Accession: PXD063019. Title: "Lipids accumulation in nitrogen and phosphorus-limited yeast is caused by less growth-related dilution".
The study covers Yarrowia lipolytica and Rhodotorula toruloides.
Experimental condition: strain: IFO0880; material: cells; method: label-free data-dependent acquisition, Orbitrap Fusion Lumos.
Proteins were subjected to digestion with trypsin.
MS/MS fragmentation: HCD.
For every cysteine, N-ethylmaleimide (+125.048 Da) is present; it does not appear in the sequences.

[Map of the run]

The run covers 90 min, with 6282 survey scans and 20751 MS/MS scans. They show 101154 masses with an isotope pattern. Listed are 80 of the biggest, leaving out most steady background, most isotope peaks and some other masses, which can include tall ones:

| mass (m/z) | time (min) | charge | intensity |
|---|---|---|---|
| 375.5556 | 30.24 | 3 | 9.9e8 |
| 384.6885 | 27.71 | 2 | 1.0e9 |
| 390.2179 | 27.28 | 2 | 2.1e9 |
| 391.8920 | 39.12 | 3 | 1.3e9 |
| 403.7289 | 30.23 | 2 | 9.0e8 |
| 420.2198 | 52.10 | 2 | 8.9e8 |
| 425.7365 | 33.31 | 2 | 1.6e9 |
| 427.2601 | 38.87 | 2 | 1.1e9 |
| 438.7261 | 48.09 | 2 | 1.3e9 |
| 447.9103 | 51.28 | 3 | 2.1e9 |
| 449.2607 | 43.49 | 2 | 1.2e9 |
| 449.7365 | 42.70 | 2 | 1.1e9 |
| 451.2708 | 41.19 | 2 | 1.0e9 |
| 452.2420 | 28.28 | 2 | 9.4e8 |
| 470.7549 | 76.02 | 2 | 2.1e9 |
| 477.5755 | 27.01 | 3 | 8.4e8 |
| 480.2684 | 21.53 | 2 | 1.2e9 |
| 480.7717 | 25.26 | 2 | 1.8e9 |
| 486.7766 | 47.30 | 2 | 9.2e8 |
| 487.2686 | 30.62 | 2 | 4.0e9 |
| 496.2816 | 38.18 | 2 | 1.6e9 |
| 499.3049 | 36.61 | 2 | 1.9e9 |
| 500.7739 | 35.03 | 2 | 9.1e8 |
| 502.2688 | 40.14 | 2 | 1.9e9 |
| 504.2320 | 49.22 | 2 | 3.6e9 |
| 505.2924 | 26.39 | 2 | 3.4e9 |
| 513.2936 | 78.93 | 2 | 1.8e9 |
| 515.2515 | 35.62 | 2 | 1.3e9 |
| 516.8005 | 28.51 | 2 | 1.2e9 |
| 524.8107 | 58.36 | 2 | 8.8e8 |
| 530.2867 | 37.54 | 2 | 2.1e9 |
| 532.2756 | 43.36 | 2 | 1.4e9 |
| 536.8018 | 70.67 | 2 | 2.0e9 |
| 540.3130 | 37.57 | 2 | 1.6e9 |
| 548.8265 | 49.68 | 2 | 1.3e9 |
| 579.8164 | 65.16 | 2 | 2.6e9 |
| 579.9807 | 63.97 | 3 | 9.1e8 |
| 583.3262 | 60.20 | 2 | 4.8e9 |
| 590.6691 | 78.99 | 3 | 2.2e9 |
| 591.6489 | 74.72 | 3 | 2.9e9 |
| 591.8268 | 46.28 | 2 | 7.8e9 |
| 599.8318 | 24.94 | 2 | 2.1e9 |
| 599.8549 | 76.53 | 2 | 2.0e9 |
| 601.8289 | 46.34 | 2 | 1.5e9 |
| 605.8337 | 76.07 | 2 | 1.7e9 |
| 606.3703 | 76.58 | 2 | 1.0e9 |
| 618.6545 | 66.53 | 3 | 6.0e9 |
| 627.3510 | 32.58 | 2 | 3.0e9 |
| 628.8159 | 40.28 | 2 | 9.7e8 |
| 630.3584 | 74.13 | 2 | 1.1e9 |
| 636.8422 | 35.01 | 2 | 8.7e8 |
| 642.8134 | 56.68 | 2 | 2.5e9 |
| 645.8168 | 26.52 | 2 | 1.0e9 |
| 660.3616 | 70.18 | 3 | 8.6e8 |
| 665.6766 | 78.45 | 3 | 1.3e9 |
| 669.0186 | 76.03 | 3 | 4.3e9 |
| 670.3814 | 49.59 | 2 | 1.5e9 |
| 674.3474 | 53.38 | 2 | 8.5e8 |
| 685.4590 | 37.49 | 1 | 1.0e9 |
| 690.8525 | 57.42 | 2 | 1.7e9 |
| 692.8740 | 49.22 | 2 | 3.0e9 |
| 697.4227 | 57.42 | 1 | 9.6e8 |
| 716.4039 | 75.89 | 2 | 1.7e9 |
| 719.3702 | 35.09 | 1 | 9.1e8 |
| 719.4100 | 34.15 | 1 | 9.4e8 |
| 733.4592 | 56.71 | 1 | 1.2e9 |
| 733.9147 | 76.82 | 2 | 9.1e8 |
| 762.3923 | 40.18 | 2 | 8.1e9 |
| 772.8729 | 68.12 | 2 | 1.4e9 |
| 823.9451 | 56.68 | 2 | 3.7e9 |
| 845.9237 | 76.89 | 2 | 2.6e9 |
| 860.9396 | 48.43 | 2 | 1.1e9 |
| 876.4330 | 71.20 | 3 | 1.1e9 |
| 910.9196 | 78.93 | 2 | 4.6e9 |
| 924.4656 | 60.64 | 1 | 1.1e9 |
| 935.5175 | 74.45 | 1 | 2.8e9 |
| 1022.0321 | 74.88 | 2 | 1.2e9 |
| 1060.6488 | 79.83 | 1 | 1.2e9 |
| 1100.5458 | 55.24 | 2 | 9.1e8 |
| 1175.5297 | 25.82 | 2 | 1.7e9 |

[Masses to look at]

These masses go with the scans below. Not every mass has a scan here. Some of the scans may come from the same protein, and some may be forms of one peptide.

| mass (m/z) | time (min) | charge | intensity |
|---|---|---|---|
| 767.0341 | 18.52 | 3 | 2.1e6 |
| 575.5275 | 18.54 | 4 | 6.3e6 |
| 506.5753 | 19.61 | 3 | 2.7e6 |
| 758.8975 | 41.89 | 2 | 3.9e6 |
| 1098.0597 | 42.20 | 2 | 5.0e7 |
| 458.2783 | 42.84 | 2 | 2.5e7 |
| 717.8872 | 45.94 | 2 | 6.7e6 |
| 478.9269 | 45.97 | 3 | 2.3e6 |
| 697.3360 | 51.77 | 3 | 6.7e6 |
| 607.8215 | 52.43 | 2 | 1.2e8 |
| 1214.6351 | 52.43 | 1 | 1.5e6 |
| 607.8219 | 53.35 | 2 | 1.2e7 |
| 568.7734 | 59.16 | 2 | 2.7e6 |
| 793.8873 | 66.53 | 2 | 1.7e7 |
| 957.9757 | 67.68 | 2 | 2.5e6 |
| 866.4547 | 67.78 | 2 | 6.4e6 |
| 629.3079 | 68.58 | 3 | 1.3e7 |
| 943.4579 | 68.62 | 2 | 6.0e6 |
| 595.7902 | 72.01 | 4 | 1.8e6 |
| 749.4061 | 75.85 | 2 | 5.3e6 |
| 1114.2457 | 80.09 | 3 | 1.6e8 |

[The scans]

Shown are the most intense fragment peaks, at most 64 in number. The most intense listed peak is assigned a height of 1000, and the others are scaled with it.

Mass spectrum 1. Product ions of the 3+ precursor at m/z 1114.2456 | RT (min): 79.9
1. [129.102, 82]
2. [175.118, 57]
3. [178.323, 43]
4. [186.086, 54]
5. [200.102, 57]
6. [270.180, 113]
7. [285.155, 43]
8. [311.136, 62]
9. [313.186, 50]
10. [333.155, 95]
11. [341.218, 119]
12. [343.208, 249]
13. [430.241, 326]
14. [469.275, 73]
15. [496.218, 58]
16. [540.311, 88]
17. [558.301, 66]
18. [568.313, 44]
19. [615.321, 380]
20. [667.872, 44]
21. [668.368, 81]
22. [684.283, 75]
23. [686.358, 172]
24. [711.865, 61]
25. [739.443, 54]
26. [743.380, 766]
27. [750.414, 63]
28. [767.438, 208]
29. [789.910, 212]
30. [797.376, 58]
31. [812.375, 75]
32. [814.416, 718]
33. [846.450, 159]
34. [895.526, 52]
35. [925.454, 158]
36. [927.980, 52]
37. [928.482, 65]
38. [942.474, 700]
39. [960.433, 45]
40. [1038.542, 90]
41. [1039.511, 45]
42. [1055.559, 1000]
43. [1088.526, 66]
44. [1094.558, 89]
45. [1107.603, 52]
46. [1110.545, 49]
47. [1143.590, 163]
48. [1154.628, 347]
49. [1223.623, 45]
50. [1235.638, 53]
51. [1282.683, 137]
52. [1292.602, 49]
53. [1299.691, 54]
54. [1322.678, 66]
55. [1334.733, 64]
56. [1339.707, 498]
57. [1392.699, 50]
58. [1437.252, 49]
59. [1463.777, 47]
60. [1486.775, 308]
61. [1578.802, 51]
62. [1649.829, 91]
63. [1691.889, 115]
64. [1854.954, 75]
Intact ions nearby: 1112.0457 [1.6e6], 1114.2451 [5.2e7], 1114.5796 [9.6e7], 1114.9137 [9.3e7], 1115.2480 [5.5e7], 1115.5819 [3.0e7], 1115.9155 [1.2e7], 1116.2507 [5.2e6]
ID: GVLAQAQVKPDQVEDLYFGQVLQAGAGQSPAR (confident, 99%)
Identified fragments: 175.118 y(1), 343.208 y(3), 430.241 y(4), 558.301 y(5), 615.321 y(6), 686.358 y(7), 743.380 y(8), 814.416 y(9), 942.474 y(10), 1055.559 y(11), 1154.628 y(12), 1282.683 y(13), 1339.707 y(14), 1486.775 y(15), 1649.829 y(16), 270.180 b(3), 341.218 b(4), 469.275 b(5), 540.311 b(6), 668.368 b(7), 767.438 b(8), 895.526 b(9), 1107.603 b(11), 1334.733 b(13), 667.872 b(13)++, 1463.777 b(14), 1578.802 b(15), 789.910 b(15)++, 1691.889 b(16), 846.450 b(16)++, 1854.954 b(17), 927.980 b(17)++, 1143.590 b(21)++, 1299.691 b(24)++, 925.454 y(10)-NH3, 1038.542 y(11)-NH3, 1322.678 y(14)-NH3, 1392.699 y(26)-NH3++, 750.414 b(8)-NH3, 129.102 a(2), 739.443 a(8), 186.086 int. GQ, 200.102 int. AQ, 285.155 int. GQV, 311.136 int. YF, 313.186 int. LAQ, 333.155 int. FGQ, 496.218 int. YFGQ, 684.283 int. PDQVED, 928.482 b(17)++ isotope

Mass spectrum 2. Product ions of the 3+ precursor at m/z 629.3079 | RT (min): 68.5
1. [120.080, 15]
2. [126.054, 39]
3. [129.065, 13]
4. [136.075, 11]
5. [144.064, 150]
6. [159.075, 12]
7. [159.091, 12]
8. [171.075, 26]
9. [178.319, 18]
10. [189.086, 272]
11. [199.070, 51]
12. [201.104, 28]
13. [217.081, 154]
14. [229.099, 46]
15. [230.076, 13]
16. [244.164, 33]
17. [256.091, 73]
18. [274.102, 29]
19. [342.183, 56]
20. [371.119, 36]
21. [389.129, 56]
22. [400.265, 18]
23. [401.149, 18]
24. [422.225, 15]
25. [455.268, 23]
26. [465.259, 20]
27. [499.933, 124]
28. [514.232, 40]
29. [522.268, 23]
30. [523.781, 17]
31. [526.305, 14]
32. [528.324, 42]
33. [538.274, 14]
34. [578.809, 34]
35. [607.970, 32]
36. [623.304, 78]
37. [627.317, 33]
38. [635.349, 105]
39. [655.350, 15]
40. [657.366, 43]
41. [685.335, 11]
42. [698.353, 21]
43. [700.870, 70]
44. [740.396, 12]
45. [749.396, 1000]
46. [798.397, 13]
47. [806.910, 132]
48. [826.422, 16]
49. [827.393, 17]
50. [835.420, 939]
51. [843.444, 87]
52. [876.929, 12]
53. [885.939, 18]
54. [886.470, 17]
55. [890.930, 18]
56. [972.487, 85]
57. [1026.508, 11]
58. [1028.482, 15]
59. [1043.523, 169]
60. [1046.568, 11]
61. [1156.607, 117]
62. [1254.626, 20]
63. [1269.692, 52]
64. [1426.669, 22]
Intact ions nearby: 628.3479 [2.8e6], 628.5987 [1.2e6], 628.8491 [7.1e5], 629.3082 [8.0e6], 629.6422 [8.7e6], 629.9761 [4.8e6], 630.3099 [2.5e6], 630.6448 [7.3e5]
ID: DTGDPMLLAEWEQRPK (confident, 99%)
Identified fragments: 244.164 y(2), 400.265 y(3), 528.324 y(4), 657.366 y(5), 843.444 y(6), 422.225 y(6)++, 972.487 y(7), 1043.523 y(8), 522.268 y(8)++, 1156.607 y(9), 578.809 y(9)++, 1269.692 y(10), 635.349 y(10)++, 700.870 y(11)++, 749.396 y(12)++, 806.910 y(13)++, 538.274 y(13)+++, 835.420 y(14)++, 885.939 y(15)++, 217.081 b(2), 274.102 b(3), 389.129 b(4), 826.422 y(6)-NH3, 740.396 y(12)-H2O++, 798.397 y(13)-NH3++, 199.070 b(2)-H2O, 256.091 b(3)-H2O, 371.119 b(4)-H2O, 189.086 a(2), 623.304 precursor-H2O+++, 159.075 int. TG, 201.104 int. PM-CO, 229.099 int. PM, 342.183 int. PML, 401.149 int. GDPM, 455.268 int. PMLL, 526.305 int. PMLLA, 655.350 int. PMLLAE, 159.091 imm. W

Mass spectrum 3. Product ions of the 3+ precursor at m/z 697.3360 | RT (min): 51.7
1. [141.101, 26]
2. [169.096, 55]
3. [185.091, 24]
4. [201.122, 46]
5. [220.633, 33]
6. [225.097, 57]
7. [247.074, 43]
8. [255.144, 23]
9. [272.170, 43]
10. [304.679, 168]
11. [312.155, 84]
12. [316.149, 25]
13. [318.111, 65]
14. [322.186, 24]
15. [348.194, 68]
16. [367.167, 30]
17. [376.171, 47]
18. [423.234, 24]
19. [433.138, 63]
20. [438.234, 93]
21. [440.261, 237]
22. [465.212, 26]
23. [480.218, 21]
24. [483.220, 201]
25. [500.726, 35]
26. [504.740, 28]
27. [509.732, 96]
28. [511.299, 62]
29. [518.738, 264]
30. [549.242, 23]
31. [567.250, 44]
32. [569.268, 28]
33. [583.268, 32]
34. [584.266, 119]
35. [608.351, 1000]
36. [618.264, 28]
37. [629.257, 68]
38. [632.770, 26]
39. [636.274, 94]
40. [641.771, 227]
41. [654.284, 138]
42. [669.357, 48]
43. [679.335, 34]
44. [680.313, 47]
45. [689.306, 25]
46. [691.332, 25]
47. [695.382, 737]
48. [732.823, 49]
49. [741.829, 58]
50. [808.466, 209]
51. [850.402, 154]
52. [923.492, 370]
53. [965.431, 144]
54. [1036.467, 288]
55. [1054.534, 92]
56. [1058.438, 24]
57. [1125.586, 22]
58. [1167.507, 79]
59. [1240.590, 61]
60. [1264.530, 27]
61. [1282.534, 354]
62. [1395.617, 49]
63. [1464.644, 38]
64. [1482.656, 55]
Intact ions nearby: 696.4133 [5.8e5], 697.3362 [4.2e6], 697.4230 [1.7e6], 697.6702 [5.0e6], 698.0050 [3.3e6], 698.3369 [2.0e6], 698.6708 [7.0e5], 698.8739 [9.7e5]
ID: SHGPTSSPVDAMDISPAPAPR (confident, 99%)
Identified fragments: 272.170 y(2), 440.261 y(4), 220.633 y(4)++, 511.299 y(5), 608.351 y(6), 304.679 y(6)++, 695.382 y(7), 348.194 y(7)++, 808.466 y(8), 923.492 y(9), 1054.534 y(10), 1240.590 y(12), 225.097 b(2), 480.218 b(5), 567.250 b(6), 654.284 b(7), 376.171 b(8)++, 850.402 b(9), 965.431 b(10), 483.220 b(10)++, 1036.467 b(11), 518.738 b(11)++, 1167.507 b(12), 1282.534 b(13), 641.771 b(13)++, 1395.617 b(14), 1482.656 b(15), 741.829 b(15)++, 255.144 y(2)-NH3, 423.234 y(4)-NH3, 549.242 b(6)-H2O, 636.274 b(7)-H2O, 367.167 b(8)-H2O++, 509.732 b(11)-H2O++, 1264.530 b(13)-H2O, 632.770 b(13)-H2O++, 689.306 b(14)-H2O++, 1464.644 b(15)-H2O, 732.823 b(15)-H2O++, 691.332 precursor-H2O+++, 141.101 int. PA-CO, 169.096 int. PA, 185.091 int. SP, 201.122 int. IS, 247.074 int. MD, 312.155 int. PVD, 316.149 int. DIS, 318.111 int. DAM, 433.138 int. DAMD, 629.257 int. PVDAMD

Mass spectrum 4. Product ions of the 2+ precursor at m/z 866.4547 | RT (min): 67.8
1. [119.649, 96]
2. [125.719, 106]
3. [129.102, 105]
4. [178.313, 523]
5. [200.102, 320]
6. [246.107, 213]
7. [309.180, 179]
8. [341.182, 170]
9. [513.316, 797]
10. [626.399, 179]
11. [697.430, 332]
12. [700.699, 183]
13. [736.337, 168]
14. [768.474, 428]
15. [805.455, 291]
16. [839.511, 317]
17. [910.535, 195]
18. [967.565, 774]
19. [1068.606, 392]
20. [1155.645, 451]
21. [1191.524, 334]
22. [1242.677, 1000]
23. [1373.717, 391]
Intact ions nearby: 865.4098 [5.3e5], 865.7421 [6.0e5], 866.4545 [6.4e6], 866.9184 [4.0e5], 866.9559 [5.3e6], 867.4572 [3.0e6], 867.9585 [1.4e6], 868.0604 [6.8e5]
ID: SGTLMSSTGAAAALPGLAR (confident, 99%)
Identified fragments: 513.316 y(5), 626.399 y(6), 697.430 y(7), 768.474 y(8), 839.511 y(9), 910.535 y(10), 967.565 y(11), 1068.606 y(12), 1155.645 y(13), 1242.677 y(14), 1373.717 y(15), 246.107 b(3), 341.182 b(4)-H2O, 200.102 int. GAA

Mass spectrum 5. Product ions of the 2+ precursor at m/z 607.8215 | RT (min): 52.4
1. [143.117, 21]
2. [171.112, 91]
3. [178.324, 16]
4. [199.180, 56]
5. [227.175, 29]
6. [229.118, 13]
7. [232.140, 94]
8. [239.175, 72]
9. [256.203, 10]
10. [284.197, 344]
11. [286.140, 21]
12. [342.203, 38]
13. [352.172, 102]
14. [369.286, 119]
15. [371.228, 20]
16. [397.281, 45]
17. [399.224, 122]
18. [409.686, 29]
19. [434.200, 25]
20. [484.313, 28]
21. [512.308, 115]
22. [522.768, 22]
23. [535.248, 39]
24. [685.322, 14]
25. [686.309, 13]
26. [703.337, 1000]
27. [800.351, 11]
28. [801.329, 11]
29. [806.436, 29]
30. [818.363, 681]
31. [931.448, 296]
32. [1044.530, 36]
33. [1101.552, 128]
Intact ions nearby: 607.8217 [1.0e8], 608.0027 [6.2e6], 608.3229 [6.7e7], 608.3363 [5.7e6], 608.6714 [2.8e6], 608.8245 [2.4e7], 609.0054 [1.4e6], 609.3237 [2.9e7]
ID: IGLIDPATSDGR (confident, 99%)
Identified fragments: 232.140 y(2), 434.200 y(4), 535.248 y(5), 703.337 y(7), 352.172 y(7)++, 818.363 y(8), 409.686 y(8)++, 931.448 y(9), 1044.530 y(10), 522.768 y(10)++, 1101.552 y(11), 171.112 b(2), 284.197 b(3), 397.281 b(4), 512.308 b(5), 685.322 y(7)-H2O, 686.309 y(7)-NH3, 800.351 y(8)-H2O, 801.329 y(8)-NH3, 143.117 a(2), 256.203 a(3), 369.286 a(4), 484.313 a(5), 199.180 int. LI-CO, 227.175 int. LI, 229.118 int. ID, 342.203 int. LID, 399.224 int. GLID

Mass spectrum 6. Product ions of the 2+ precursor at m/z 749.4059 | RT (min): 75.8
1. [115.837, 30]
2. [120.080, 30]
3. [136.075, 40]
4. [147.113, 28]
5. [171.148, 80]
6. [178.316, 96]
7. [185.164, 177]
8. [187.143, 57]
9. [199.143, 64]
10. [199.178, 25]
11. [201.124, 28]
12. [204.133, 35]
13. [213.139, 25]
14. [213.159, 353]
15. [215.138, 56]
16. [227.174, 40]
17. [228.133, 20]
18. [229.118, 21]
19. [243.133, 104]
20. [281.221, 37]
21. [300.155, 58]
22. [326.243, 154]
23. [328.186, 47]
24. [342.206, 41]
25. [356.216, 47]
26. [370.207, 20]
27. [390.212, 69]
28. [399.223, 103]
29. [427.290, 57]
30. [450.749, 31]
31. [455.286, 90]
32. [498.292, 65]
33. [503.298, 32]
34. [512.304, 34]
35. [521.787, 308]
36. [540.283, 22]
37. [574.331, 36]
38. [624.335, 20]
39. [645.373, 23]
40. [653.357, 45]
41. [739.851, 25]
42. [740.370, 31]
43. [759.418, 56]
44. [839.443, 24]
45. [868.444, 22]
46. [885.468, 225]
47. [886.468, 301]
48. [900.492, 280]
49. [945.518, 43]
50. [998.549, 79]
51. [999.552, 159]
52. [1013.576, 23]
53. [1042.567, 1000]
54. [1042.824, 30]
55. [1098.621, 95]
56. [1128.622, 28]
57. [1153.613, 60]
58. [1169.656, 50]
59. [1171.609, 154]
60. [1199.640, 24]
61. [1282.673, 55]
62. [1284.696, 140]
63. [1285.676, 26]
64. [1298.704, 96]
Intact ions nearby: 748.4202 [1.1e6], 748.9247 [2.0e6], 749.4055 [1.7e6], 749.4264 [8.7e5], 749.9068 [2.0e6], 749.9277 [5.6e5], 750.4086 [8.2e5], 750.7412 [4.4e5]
ID: GIGAADLPPLSSFPR (probable, 90%)
Identified fragments: 900.492 y(8), 450.749 y(8)++, 1013.576 y(9), 1199.640 y(11), 228.133 b(3), 370.207 b(5), 120.080 imm. F
Probably mixed in: VLLEPSVNAAIWGK, 2+, precursor 748.93. Ions: 147.113 y(1), 204.133 y(2), 213.159 b(2), 326.243 b(3), 390.212 y(3), 455.286 b(4), 503.298 y(4), 574.331 y(5), 645.373 y(6), 759.418 y(7), 945.518 y(9), 1042.567 y(10), 1171.609 y(11), 1284.696 y(12)

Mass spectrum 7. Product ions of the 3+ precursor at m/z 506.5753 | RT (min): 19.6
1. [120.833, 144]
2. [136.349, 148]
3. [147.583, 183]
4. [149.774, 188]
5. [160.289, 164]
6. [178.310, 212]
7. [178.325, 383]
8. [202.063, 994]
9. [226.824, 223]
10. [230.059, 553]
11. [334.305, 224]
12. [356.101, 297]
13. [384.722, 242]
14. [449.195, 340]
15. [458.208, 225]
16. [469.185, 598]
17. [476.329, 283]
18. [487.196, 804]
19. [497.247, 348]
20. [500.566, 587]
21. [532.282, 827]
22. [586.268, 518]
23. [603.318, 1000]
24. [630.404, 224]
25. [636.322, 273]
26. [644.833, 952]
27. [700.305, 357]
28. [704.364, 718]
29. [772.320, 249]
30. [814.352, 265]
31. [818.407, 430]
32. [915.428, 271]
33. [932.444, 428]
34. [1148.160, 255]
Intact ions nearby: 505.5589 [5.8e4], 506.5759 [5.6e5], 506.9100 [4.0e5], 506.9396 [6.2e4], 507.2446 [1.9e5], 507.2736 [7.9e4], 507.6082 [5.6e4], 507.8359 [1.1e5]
ID: unidentified

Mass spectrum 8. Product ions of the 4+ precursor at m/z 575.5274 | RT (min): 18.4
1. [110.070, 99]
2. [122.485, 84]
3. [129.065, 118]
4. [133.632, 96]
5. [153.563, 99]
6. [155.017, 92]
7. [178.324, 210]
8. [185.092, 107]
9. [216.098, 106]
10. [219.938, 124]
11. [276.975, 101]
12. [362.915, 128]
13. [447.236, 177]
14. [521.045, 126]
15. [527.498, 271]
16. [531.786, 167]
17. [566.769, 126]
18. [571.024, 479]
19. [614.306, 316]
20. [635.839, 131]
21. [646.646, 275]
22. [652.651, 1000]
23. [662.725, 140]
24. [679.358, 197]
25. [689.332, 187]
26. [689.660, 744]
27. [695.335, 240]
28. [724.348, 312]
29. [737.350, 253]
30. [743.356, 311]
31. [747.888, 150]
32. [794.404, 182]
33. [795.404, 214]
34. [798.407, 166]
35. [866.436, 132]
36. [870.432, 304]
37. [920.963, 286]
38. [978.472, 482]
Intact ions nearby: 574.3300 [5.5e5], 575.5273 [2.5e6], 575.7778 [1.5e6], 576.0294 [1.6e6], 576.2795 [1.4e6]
ID: AGSQDTGSTHSSREPPTSQAGIK (probable, 90%)
Identified fragments: 635.839 y(12)++, 679.358 y(13)++, 747.888 y(14)++, 798.407 y(15)++, 870.432 y(17)++, 920.963 y(18)++, 614.306 y(18)+++, 978.472 y(19)++, 652.651 y(19)+++, 695.335 y(20)+++, 724.348 y(21)+++, 743.356 y(22)+++, 129.065 b(2), 216.098 b(3), 571.024 precursor-H2O++++, 110.070 imm. H

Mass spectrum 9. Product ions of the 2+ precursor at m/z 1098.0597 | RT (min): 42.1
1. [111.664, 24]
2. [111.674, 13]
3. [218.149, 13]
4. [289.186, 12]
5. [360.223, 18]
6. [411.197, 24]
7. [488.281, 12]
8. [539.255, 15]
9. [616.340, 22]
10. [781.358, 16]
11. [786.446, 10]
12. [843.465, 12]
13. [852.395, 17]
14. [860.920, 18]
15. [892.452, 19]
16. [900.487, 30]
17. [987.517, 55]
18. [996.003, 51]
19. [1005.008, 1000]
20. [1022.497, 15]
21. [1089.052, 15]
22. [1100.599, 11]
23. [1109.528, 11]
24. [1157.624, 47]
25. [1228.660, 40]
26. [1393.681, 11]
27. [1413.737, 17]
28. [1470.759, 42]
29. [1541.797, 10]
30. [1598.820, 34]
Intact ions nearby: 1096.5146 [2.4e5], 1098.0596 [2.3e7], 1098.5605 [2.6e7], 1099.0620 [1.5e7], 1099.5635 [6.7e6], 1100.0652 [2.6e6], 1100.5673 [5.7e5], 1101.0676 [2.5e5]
ID: SVPGAGQGAGGQAGLSGGGLGAQAAAK (confident, 99%)
Identified fragments: 218.149 y(2), 289.186 y(3), 360.223 y(4), 488.281 y(5), 616.340 y(7), 786.446 y(9), 843.465 y(10), 900.487 y(11), 987.517 y(12), 1100.599 y(13), 1157.624 y(14), 1228.660 y(15), 1413.737 y(17), 1470.759 y(18), 1541.797 y(19), 1598.820 y(20), 892.452 y(22)++, 1005.008 y(25)++, 996.003 y(25)-H2O++, 1089.052 precursor-H2O++, 411.197 int. PGAGQ

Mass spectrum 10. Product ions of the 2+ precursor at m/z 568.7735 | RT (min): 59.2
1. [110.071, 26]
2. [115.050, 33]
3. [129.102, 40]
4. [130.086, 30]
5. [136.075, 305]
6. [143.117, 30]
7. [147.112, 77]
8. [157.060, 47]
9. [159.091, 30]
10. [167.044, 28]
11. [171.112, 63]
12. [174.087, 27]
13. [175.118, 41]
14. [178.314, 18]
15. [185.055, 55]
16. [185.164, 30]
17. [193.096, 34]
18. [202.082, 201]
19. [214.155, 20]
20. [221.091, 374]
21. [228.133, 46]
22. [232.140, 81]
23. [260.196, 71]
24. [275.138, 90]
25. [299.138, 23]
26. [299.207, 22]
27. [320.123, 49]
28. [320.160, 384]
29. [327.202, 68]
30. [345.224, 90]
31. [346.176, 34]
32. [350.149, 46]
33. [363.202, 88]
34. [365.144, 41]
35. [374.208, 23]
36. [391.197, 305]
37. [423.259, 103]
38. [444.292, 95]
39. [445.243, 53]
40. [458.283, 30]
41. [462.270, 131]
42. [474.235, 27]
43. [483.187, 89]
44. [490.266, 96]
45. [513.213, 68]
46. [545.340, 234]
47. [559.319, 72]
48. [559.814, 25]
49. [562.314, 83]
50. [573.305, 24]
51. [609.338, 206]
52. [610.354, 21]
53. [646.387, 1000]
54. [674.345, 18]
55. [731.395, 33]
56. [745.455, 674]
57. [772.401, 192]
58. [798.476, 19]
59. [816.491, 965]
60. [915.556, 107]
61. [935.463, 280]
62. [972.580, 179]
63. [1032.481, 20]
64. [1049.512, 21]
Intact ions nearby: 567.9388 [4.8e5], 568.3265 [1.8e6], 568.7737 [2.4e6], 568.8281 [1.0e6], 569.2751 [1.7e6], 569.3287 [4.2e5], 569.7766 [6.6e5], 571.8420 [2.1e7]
ID: SNYYWYLK (confident, 99%)
Identified fragments: 147.112 y(1), 260.196 y(2), 423.259 y(3), 609.338 y(4), 772.401 y(5), 935.463 y(6), 1049.512 y(7), 202.082 b(2), 365.144 b(3), 129.102 y(1)-H2O, 130.086 y(1)-NH3, 1032.481 y(7)-NH3, 185.055 b(2)-NH3, 174.087 a(2), 513.213 int. YYW, 136.075 imm. Y, 159.091 imm. W
Probably mixed in: YGVAVTTVLGR, 2+, precursor 568.33. Ions: 175.118 y(1), 221.091 b(2), 232.140 y(2), 320.160 b(3), 345.224 y(3), 391.197 b(4), 444.292 y(4), 490.266 b(5), 545.340 y(5), 646.387 y(6), 745.455 y(7), 816.491 y(8), 915.556 y(9), 972.580 y(10)

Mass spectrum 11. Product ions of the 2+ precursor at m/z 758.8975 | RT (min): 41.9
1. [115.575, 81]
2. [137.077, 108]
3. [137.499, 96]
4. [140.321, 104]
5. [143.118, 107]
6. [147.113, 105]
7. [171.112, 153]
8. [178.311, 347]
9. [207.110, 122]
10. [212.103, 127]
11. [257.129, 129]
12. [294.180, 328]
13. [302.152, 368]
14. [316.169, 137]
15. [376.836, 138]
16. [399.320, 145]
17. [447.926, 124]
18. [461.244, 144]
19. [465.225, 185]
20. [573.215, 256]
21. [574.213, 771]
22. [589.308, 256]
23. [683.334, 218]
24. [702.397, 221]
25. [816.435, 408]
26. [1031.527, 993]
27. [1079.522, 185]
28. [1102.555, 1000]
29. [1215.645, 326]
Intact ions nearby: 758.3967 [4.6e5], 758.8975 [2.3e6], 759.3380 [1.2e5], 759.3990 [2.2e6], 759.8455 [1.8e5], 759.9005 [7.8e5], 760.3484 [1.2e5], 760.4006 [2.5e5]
ID: AVMLASQNIQTGQR (confident, 99%)
Identified fragments: 461.244 y(4), 589.308 y(5), 702.397 y(6), 816.435 y(7), 1031.527 y(9), 1102.555 y(10), 1215.645 y(11), 171.112 b(2), 302.152 b(3), 143.118 a(2), 316.169 int. MLA

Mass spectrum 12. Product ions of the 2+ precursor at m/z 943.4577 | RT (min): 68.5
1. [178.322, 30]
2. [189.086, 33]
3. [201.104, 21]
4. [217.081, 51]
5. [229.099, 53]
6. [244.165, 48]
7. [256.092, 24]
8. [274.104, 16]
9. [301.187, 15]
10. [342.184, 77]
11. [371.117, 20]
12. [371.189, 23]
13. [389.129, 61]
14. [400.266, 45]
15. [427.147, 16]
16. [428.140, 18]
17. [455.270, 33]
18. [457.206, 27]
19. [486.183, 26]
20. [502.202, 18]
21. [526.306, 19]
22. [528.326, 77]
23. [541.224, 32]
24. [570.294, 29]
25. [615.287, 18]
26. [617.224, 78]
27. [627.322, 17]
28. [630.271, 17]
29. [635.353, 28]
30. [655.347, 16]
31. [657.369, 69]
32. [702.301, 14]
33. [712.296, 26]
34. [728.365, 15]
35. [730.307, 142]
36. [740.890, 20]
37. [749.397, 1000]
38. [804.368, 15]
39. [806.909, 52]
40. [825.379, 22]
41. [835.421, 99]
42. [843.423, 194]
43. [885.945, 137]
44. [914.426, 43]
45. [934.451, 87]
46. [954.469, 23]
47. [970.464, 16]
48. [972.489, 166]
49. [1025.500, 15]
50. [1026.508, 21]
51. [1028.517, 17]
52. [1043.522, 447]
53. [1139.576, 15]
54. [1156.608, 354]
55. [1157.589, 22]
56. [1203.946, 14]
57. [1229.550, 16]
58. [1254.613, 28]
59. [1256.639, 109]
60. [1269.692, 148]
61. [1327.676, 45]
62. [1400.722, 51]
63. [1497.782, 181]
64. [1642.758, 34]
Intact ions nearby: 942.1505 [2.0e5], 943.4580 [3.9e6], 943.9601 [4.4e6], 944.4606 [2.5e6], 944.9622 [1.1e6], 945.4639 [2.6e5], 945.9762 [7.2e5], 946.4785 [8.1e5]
Same neutral mass as scan 2, in a different charge state and at about the same time. Shared peaks include scan 2's y(8), y(9), y(10), y(10)++, y(12)++, y(13)++, y(14)++ and y(15)++.
ID: DTGDPMLLAEWEQRPK (confident, 99%)
Identified fragments: 244.165 y(2), 400.266 y(3), 528.326 y(4), 657.369 y(5), 972.489 y(7), 1043.522 y(8), 1156.608 y(9), 1269.692 y(10), 635.353 y(10)++, 1400.722 y(11), 1497.782 y(12), 749.397 y(12)++, 806.909 y(13)++, 835.421 y(14)++, 885.945 y(15)++, 217.081 b(2), 274.104 b(3), 389.129 b(4), 486.183 b(5), 617.224 b(6), 730.307 b(7), 914.426 b(9), 1229.550 b(11), 1642.758 b(14), 954.469 y(7)-H2O, 1026.508 y(8)-NH3, 1139.576 y(9)-NH3, 570.294 y(9)-NH3++, 740.890 y(12)-NH3++, 256.092 b(3)-H2O, 371.117 b(4)-H2O, 712.296 b(7)-H2O, 825.379 b(8)-H2O, 189.086 a(2), 934.451 precursor-H2O++, 201.104 int. PM-CO, 229.099 int. PM, 342.184 int. PML, 455.270 int. PMLL, 526.306 int. PMLLA, 655.347 int. PMLLAE

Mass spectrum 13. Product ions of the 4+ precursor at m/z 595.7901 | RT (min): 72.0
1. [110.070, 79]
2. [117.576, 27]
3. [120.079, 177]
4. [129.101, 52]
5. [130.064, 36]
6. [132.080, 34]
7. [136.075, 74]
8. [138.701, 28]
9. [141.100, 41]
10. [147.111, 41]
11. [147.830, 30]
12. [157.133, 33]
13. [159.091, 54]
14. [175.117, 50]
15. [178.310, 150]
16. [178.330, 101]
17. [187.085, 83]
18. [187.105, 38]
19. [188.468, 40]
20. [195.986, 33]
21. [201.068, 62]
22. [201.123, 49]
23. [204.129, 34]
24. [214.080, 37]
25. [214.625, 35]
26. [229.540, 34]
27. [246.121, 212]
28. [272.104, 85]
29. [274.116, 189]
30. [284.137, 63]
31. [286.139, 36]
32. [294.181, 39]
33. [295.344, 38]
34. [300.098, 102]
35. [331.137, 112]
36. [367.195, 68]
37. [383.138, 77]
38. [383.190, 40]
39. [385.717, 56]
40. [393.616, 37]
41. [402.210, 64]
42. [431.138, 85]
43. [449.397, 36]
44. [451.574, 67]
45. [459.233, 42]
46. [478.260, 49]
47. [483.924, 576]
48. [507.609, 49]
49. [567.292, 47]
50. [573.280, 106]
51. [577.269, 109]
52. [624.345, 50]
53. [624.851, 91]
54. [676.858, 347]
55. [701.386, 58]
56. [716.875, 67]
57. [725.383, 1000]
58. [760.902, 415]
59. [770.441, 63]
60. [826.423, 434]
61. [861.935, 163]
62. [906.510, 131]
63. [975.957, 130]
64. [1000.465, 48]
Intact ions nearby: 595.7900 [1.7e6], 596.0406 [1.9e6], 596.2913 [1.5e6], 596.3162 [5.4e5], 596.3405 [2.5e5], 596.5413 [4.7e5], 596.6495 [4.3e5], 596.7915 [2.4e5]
ID: SWGVCAMAPPTGLRFPTHGNR (probable, 90%)
Identified fragments: 175.117 y(1), 676.858 y(12)++, 451.574 y(12)+++, 725.383 y(13)++, 483.924 y(13)+++, 760.902 y(14)++, 507.609 y(14)+++, 826.423 y(15)++, 861.935 y(16)++, 274.116 b(2), 331.137 b(3), 716.875 y(13)-NH3++, 246.121 a(2), 272.104 int. CA-CO, 300.098 int. CA, 367.195 int. APPT, 431.138 int. CAM, 110.070 imm. H, 120.079 imm. F, 159.091 imm. W

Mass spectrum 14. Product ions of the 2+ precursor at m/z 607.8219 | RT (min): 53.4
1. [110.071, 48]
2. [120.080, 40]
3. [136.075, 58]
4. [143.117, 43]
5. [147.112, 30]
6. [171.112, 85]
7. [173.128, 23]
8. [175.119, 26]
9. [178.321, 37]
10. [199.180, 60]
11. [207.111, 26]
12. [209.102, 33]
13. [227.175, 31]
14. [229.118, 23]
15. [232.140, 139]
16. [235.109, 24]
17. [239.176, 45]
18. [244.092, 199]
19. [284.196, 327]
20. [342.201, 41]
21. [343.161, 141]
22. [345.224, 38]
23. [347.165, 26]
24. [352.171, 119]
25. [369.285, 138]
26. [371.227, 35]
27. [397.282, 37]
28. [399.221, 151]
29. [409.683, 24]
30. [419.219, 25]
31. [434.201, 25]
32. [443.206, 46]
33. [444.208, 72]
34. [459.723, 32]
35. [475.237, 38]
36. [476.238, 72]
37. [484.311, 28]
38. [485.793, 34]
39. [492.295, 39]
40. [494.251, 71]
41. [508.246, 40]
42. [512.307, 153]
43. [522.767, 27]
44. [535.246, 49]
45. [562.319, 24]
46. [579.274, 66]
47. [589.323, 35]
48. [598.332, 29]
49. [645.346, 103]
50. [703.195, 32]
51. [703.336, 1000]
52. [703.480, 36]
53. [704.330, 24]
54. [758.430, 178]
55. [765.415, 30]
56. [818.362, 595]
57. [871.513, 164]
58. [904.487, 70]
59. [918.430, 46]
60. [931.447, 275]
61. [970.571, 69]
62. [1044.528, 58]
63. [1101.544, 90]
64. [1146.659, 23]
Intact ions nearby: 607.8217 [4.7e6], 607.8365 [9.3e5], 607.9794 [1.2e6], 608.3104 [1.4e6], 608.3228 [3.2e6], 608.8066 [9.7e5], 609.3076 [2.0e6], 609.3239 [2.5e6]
The same precursor as scan 5. Recurring here: scan 5's y(7), y(7)++, y(8), y(8)++, y(9), y(10), y(10)++ and y(11).
ID: IGLIDPATSDGR (confident, 99%)
Identified fragments: 175.119 y(1), 232.140 y(2), 347.165 y(3), 434.201 y(4), 535.246 y(5), 703.336 y(7), 352.171 y(7)++, 818.362 y(8), 409.683 y(8)++, 931.447 y(9), 1044.528 y(10), 522.767 y(10)++, 1101.544 y(11), 171.112 b(2), 284.196 b(3), 397.282 b(4), 512.307 b(5), 143.117 a(2), 369.285 a(4), 484.311 a(5), 199.180 int. LI-CO, 227.175 int. LI, 229.118 int. ID, 342.201 int. LID, 399.221 int. GLID

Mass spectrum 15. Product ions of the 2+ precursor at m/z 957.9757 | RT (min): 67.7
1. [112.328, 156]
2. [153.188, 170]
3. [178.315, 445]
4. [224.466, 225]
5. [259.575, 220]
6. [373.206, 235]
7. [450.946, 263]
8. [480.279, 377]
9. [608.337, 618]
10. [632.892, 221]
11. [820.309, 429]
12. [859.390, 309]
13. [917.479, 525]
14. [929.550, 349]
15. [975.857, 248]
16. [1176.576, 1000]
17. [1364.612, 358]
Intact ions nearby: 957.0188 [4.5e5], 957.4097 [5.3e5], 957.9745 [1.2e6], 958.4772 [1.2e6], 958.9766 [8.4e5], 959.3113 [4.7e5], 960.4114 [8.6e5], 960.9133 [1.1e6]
ID: (pyro)-QVVLGAGMPESTEATTVNK (possible, 60%)
Identified fragments: 1176.576 y(11), 1364.612 y(13), 480.279 b(5), 608.337 b(7), 373.206 int. ATTV

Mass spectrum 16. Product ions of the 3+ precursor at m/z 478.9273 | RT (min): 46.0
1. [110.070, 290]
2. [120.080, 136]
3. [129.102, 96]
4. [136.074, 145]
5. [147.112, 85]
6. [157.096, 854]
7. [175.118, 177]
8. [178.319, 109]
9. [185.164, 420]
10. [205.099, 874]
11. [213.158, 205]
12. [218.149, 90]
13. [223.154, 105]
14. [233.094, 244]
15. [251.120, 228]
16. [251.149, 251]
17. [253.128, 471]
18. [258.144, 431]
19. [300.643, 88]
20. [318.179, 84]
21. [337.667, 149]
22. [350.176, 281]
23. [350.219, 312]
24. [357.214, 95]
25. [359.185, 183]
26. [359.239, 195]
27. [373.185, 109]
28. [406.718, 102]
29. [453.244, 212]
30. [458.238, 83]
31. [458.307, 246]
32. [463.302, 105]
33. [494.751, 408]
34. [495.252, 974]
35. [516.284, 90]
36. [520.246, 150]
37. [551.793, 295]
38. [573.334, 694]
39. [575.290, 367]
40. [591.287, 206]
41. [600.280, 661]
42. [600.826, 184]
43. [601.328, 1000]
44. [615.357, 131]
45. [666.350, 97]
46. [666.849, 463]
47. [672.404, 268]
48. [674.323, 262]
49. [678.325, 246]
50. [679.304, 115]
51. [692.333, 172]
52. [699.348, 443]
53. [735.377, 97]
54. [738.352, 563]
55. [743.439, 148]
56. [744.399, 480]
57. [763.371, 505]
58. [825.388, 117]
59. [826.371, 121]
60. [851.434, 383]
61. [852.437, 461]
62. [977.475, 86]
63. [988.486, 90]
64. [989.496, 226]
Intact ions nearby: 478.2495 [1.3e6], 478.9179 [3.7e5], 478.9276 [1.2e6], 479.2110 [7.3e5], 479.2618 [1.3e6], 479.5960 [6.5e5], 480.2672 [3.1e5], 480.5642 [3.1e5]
ID: REYAATAVDVIAR (confident, 99%)
Identified fragments: 175.118 y(1), 359.239 y(3), 458.307 y(4), 573.334 y(5), 672.404 y(6), 743.439 y(7), 520.246 b(4), 591.287 b(5), 692.333 b(6), 763.371 b(7), 674.323 b(6)-H2O, 337.667 b(6)-H2O++, 373.185 b(7)-H2O++, 735.377 a(7), 136.074 imm. Y

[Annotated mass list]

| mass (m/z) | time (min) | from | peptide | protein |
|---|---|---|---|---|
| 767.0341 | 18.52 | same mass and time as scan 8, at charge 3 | AGSQDTGSTHSSREPPTSQAGIK | Glycerol-3-phosphate dehydrogenase (A0A0K3CQV9) |
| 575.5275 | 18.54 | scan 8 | AGSQDTGSTHSSREPPTSQAGIK | Glycerol-3-phosphate dehydrogenase (A0A0K3CQV9) |
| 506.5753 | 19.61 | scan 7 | unassigned | - |
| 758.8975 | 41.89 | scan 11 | AVMLASQNIQTGQR | acetyl-CoA C-acetyltransferase (A0A2T0AI07) |
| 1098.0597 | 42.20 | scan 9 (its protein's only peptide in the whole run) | SVPGAGQGAGGQAGLSGGGLGAQAAAK | Casein kinase II subunit beta (A0A061ALH8) (rests on one peptide) |
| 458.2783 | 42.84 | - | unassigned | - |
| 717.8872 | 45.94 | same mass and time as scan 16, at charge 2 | REYAATAVDVIAR | Glycerol-3-phosphate dehydrogenase (A0A0K3CQV9) |
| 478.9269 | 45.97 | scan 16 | REYAATAVDVIAR | Glycerol-3-phosphate dehydrogenase (A0A0K3CQV9) |
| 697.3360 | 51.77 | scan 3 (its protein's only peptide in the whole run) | SHGPTSSPVDAMDISPAPAPR | M-phase inducer phosphatase (A0A0K3CHD7) (rests on one peptide) |
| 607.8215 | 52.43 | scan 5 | IGLIDPATSDGR | Glycerol-3-phosphate dehydrogenase (A0A0K3CQV9) |
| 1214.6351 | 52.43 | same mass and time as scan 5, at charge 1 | IGLIDPATSDGR | Glycerol-3-phosphate dehydrogenase (A0A0K3CQV9) |
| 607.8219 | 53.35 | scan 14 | IGLIDPATSDGR | Glycerol-3-phosphate dehydrogenase (A0A0K3CQV9) |
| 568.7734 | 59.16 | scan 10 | SNYYWYLK | Pol II transcription elongation factor (A0A2T0A8N5) |
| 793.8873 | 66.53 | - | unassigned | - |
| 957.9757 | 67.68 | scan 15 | (pyro)-QVVLGAGMPESTEATTVNK (uncertain) | acetyl-CoA C-acetyltransferase (A0A2T0AI07), if the peptide is right |
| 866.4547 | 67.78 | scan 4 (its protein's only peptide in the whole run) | SGTLMSSTGAAAALPGLAR | Uncharacterized protein (A0A2T0A2Y1) (rests on one peptide) |
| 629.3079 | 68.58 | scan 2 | DTGDPMLLAEWEQRPK | Pol II transcription elongation factor (A0A2T0A8N5) |
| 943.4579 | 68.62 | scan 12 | DTGDPMLLAEWEQRPK | Pol II transcription elongation factor (A0A2T0A8N5) |
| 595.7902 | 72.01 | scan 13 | SWGVCAMAPPTGLRFPTHGNR | Glycerol-3-phosphate dehydrogenase (A0A0K3CQV9) |
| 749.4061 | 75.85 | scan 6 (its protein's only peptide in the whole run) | GIGAADLPPLSSFPR | Cytoplasmic dynein light intermediate chain 1 (A0A511KP77) (rests on one peptide) |
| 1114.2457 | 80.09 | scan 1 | GVLAQAQVKPDQVEDLYFGQVLQAGAGQSPAR | acetyl-CoA C-acetyltransferase (A0A2T0AI07) |

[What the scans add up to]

- Scans 1 and 11: 2 peptides of acetyl-CoA C-acetyltransferase (AAT19DRAFT_8678, A0A2T0AI07). These scans cover residues 103-134 and 161-174 of its 454 residues. Scan 15 may belong here too.
- Scans 2, 10 and 12: 2 peptides of Pol II transcription elongation factor (AAT19DRAFT_14716, A0A2T0A8N5). These scans cover residues 386-393 and 1368-1383 of its 1414 residues.
- Scans 5, 8, 13, 14 and 16: 4 peptides of Glycerol-3-phosphate dehydrogenase (FGENESH: predicted gene_14.256, A0A0K3CQV9). These scans cover residues 64-86, 355-366, 533-553 and 571-583 of its 1351 residues.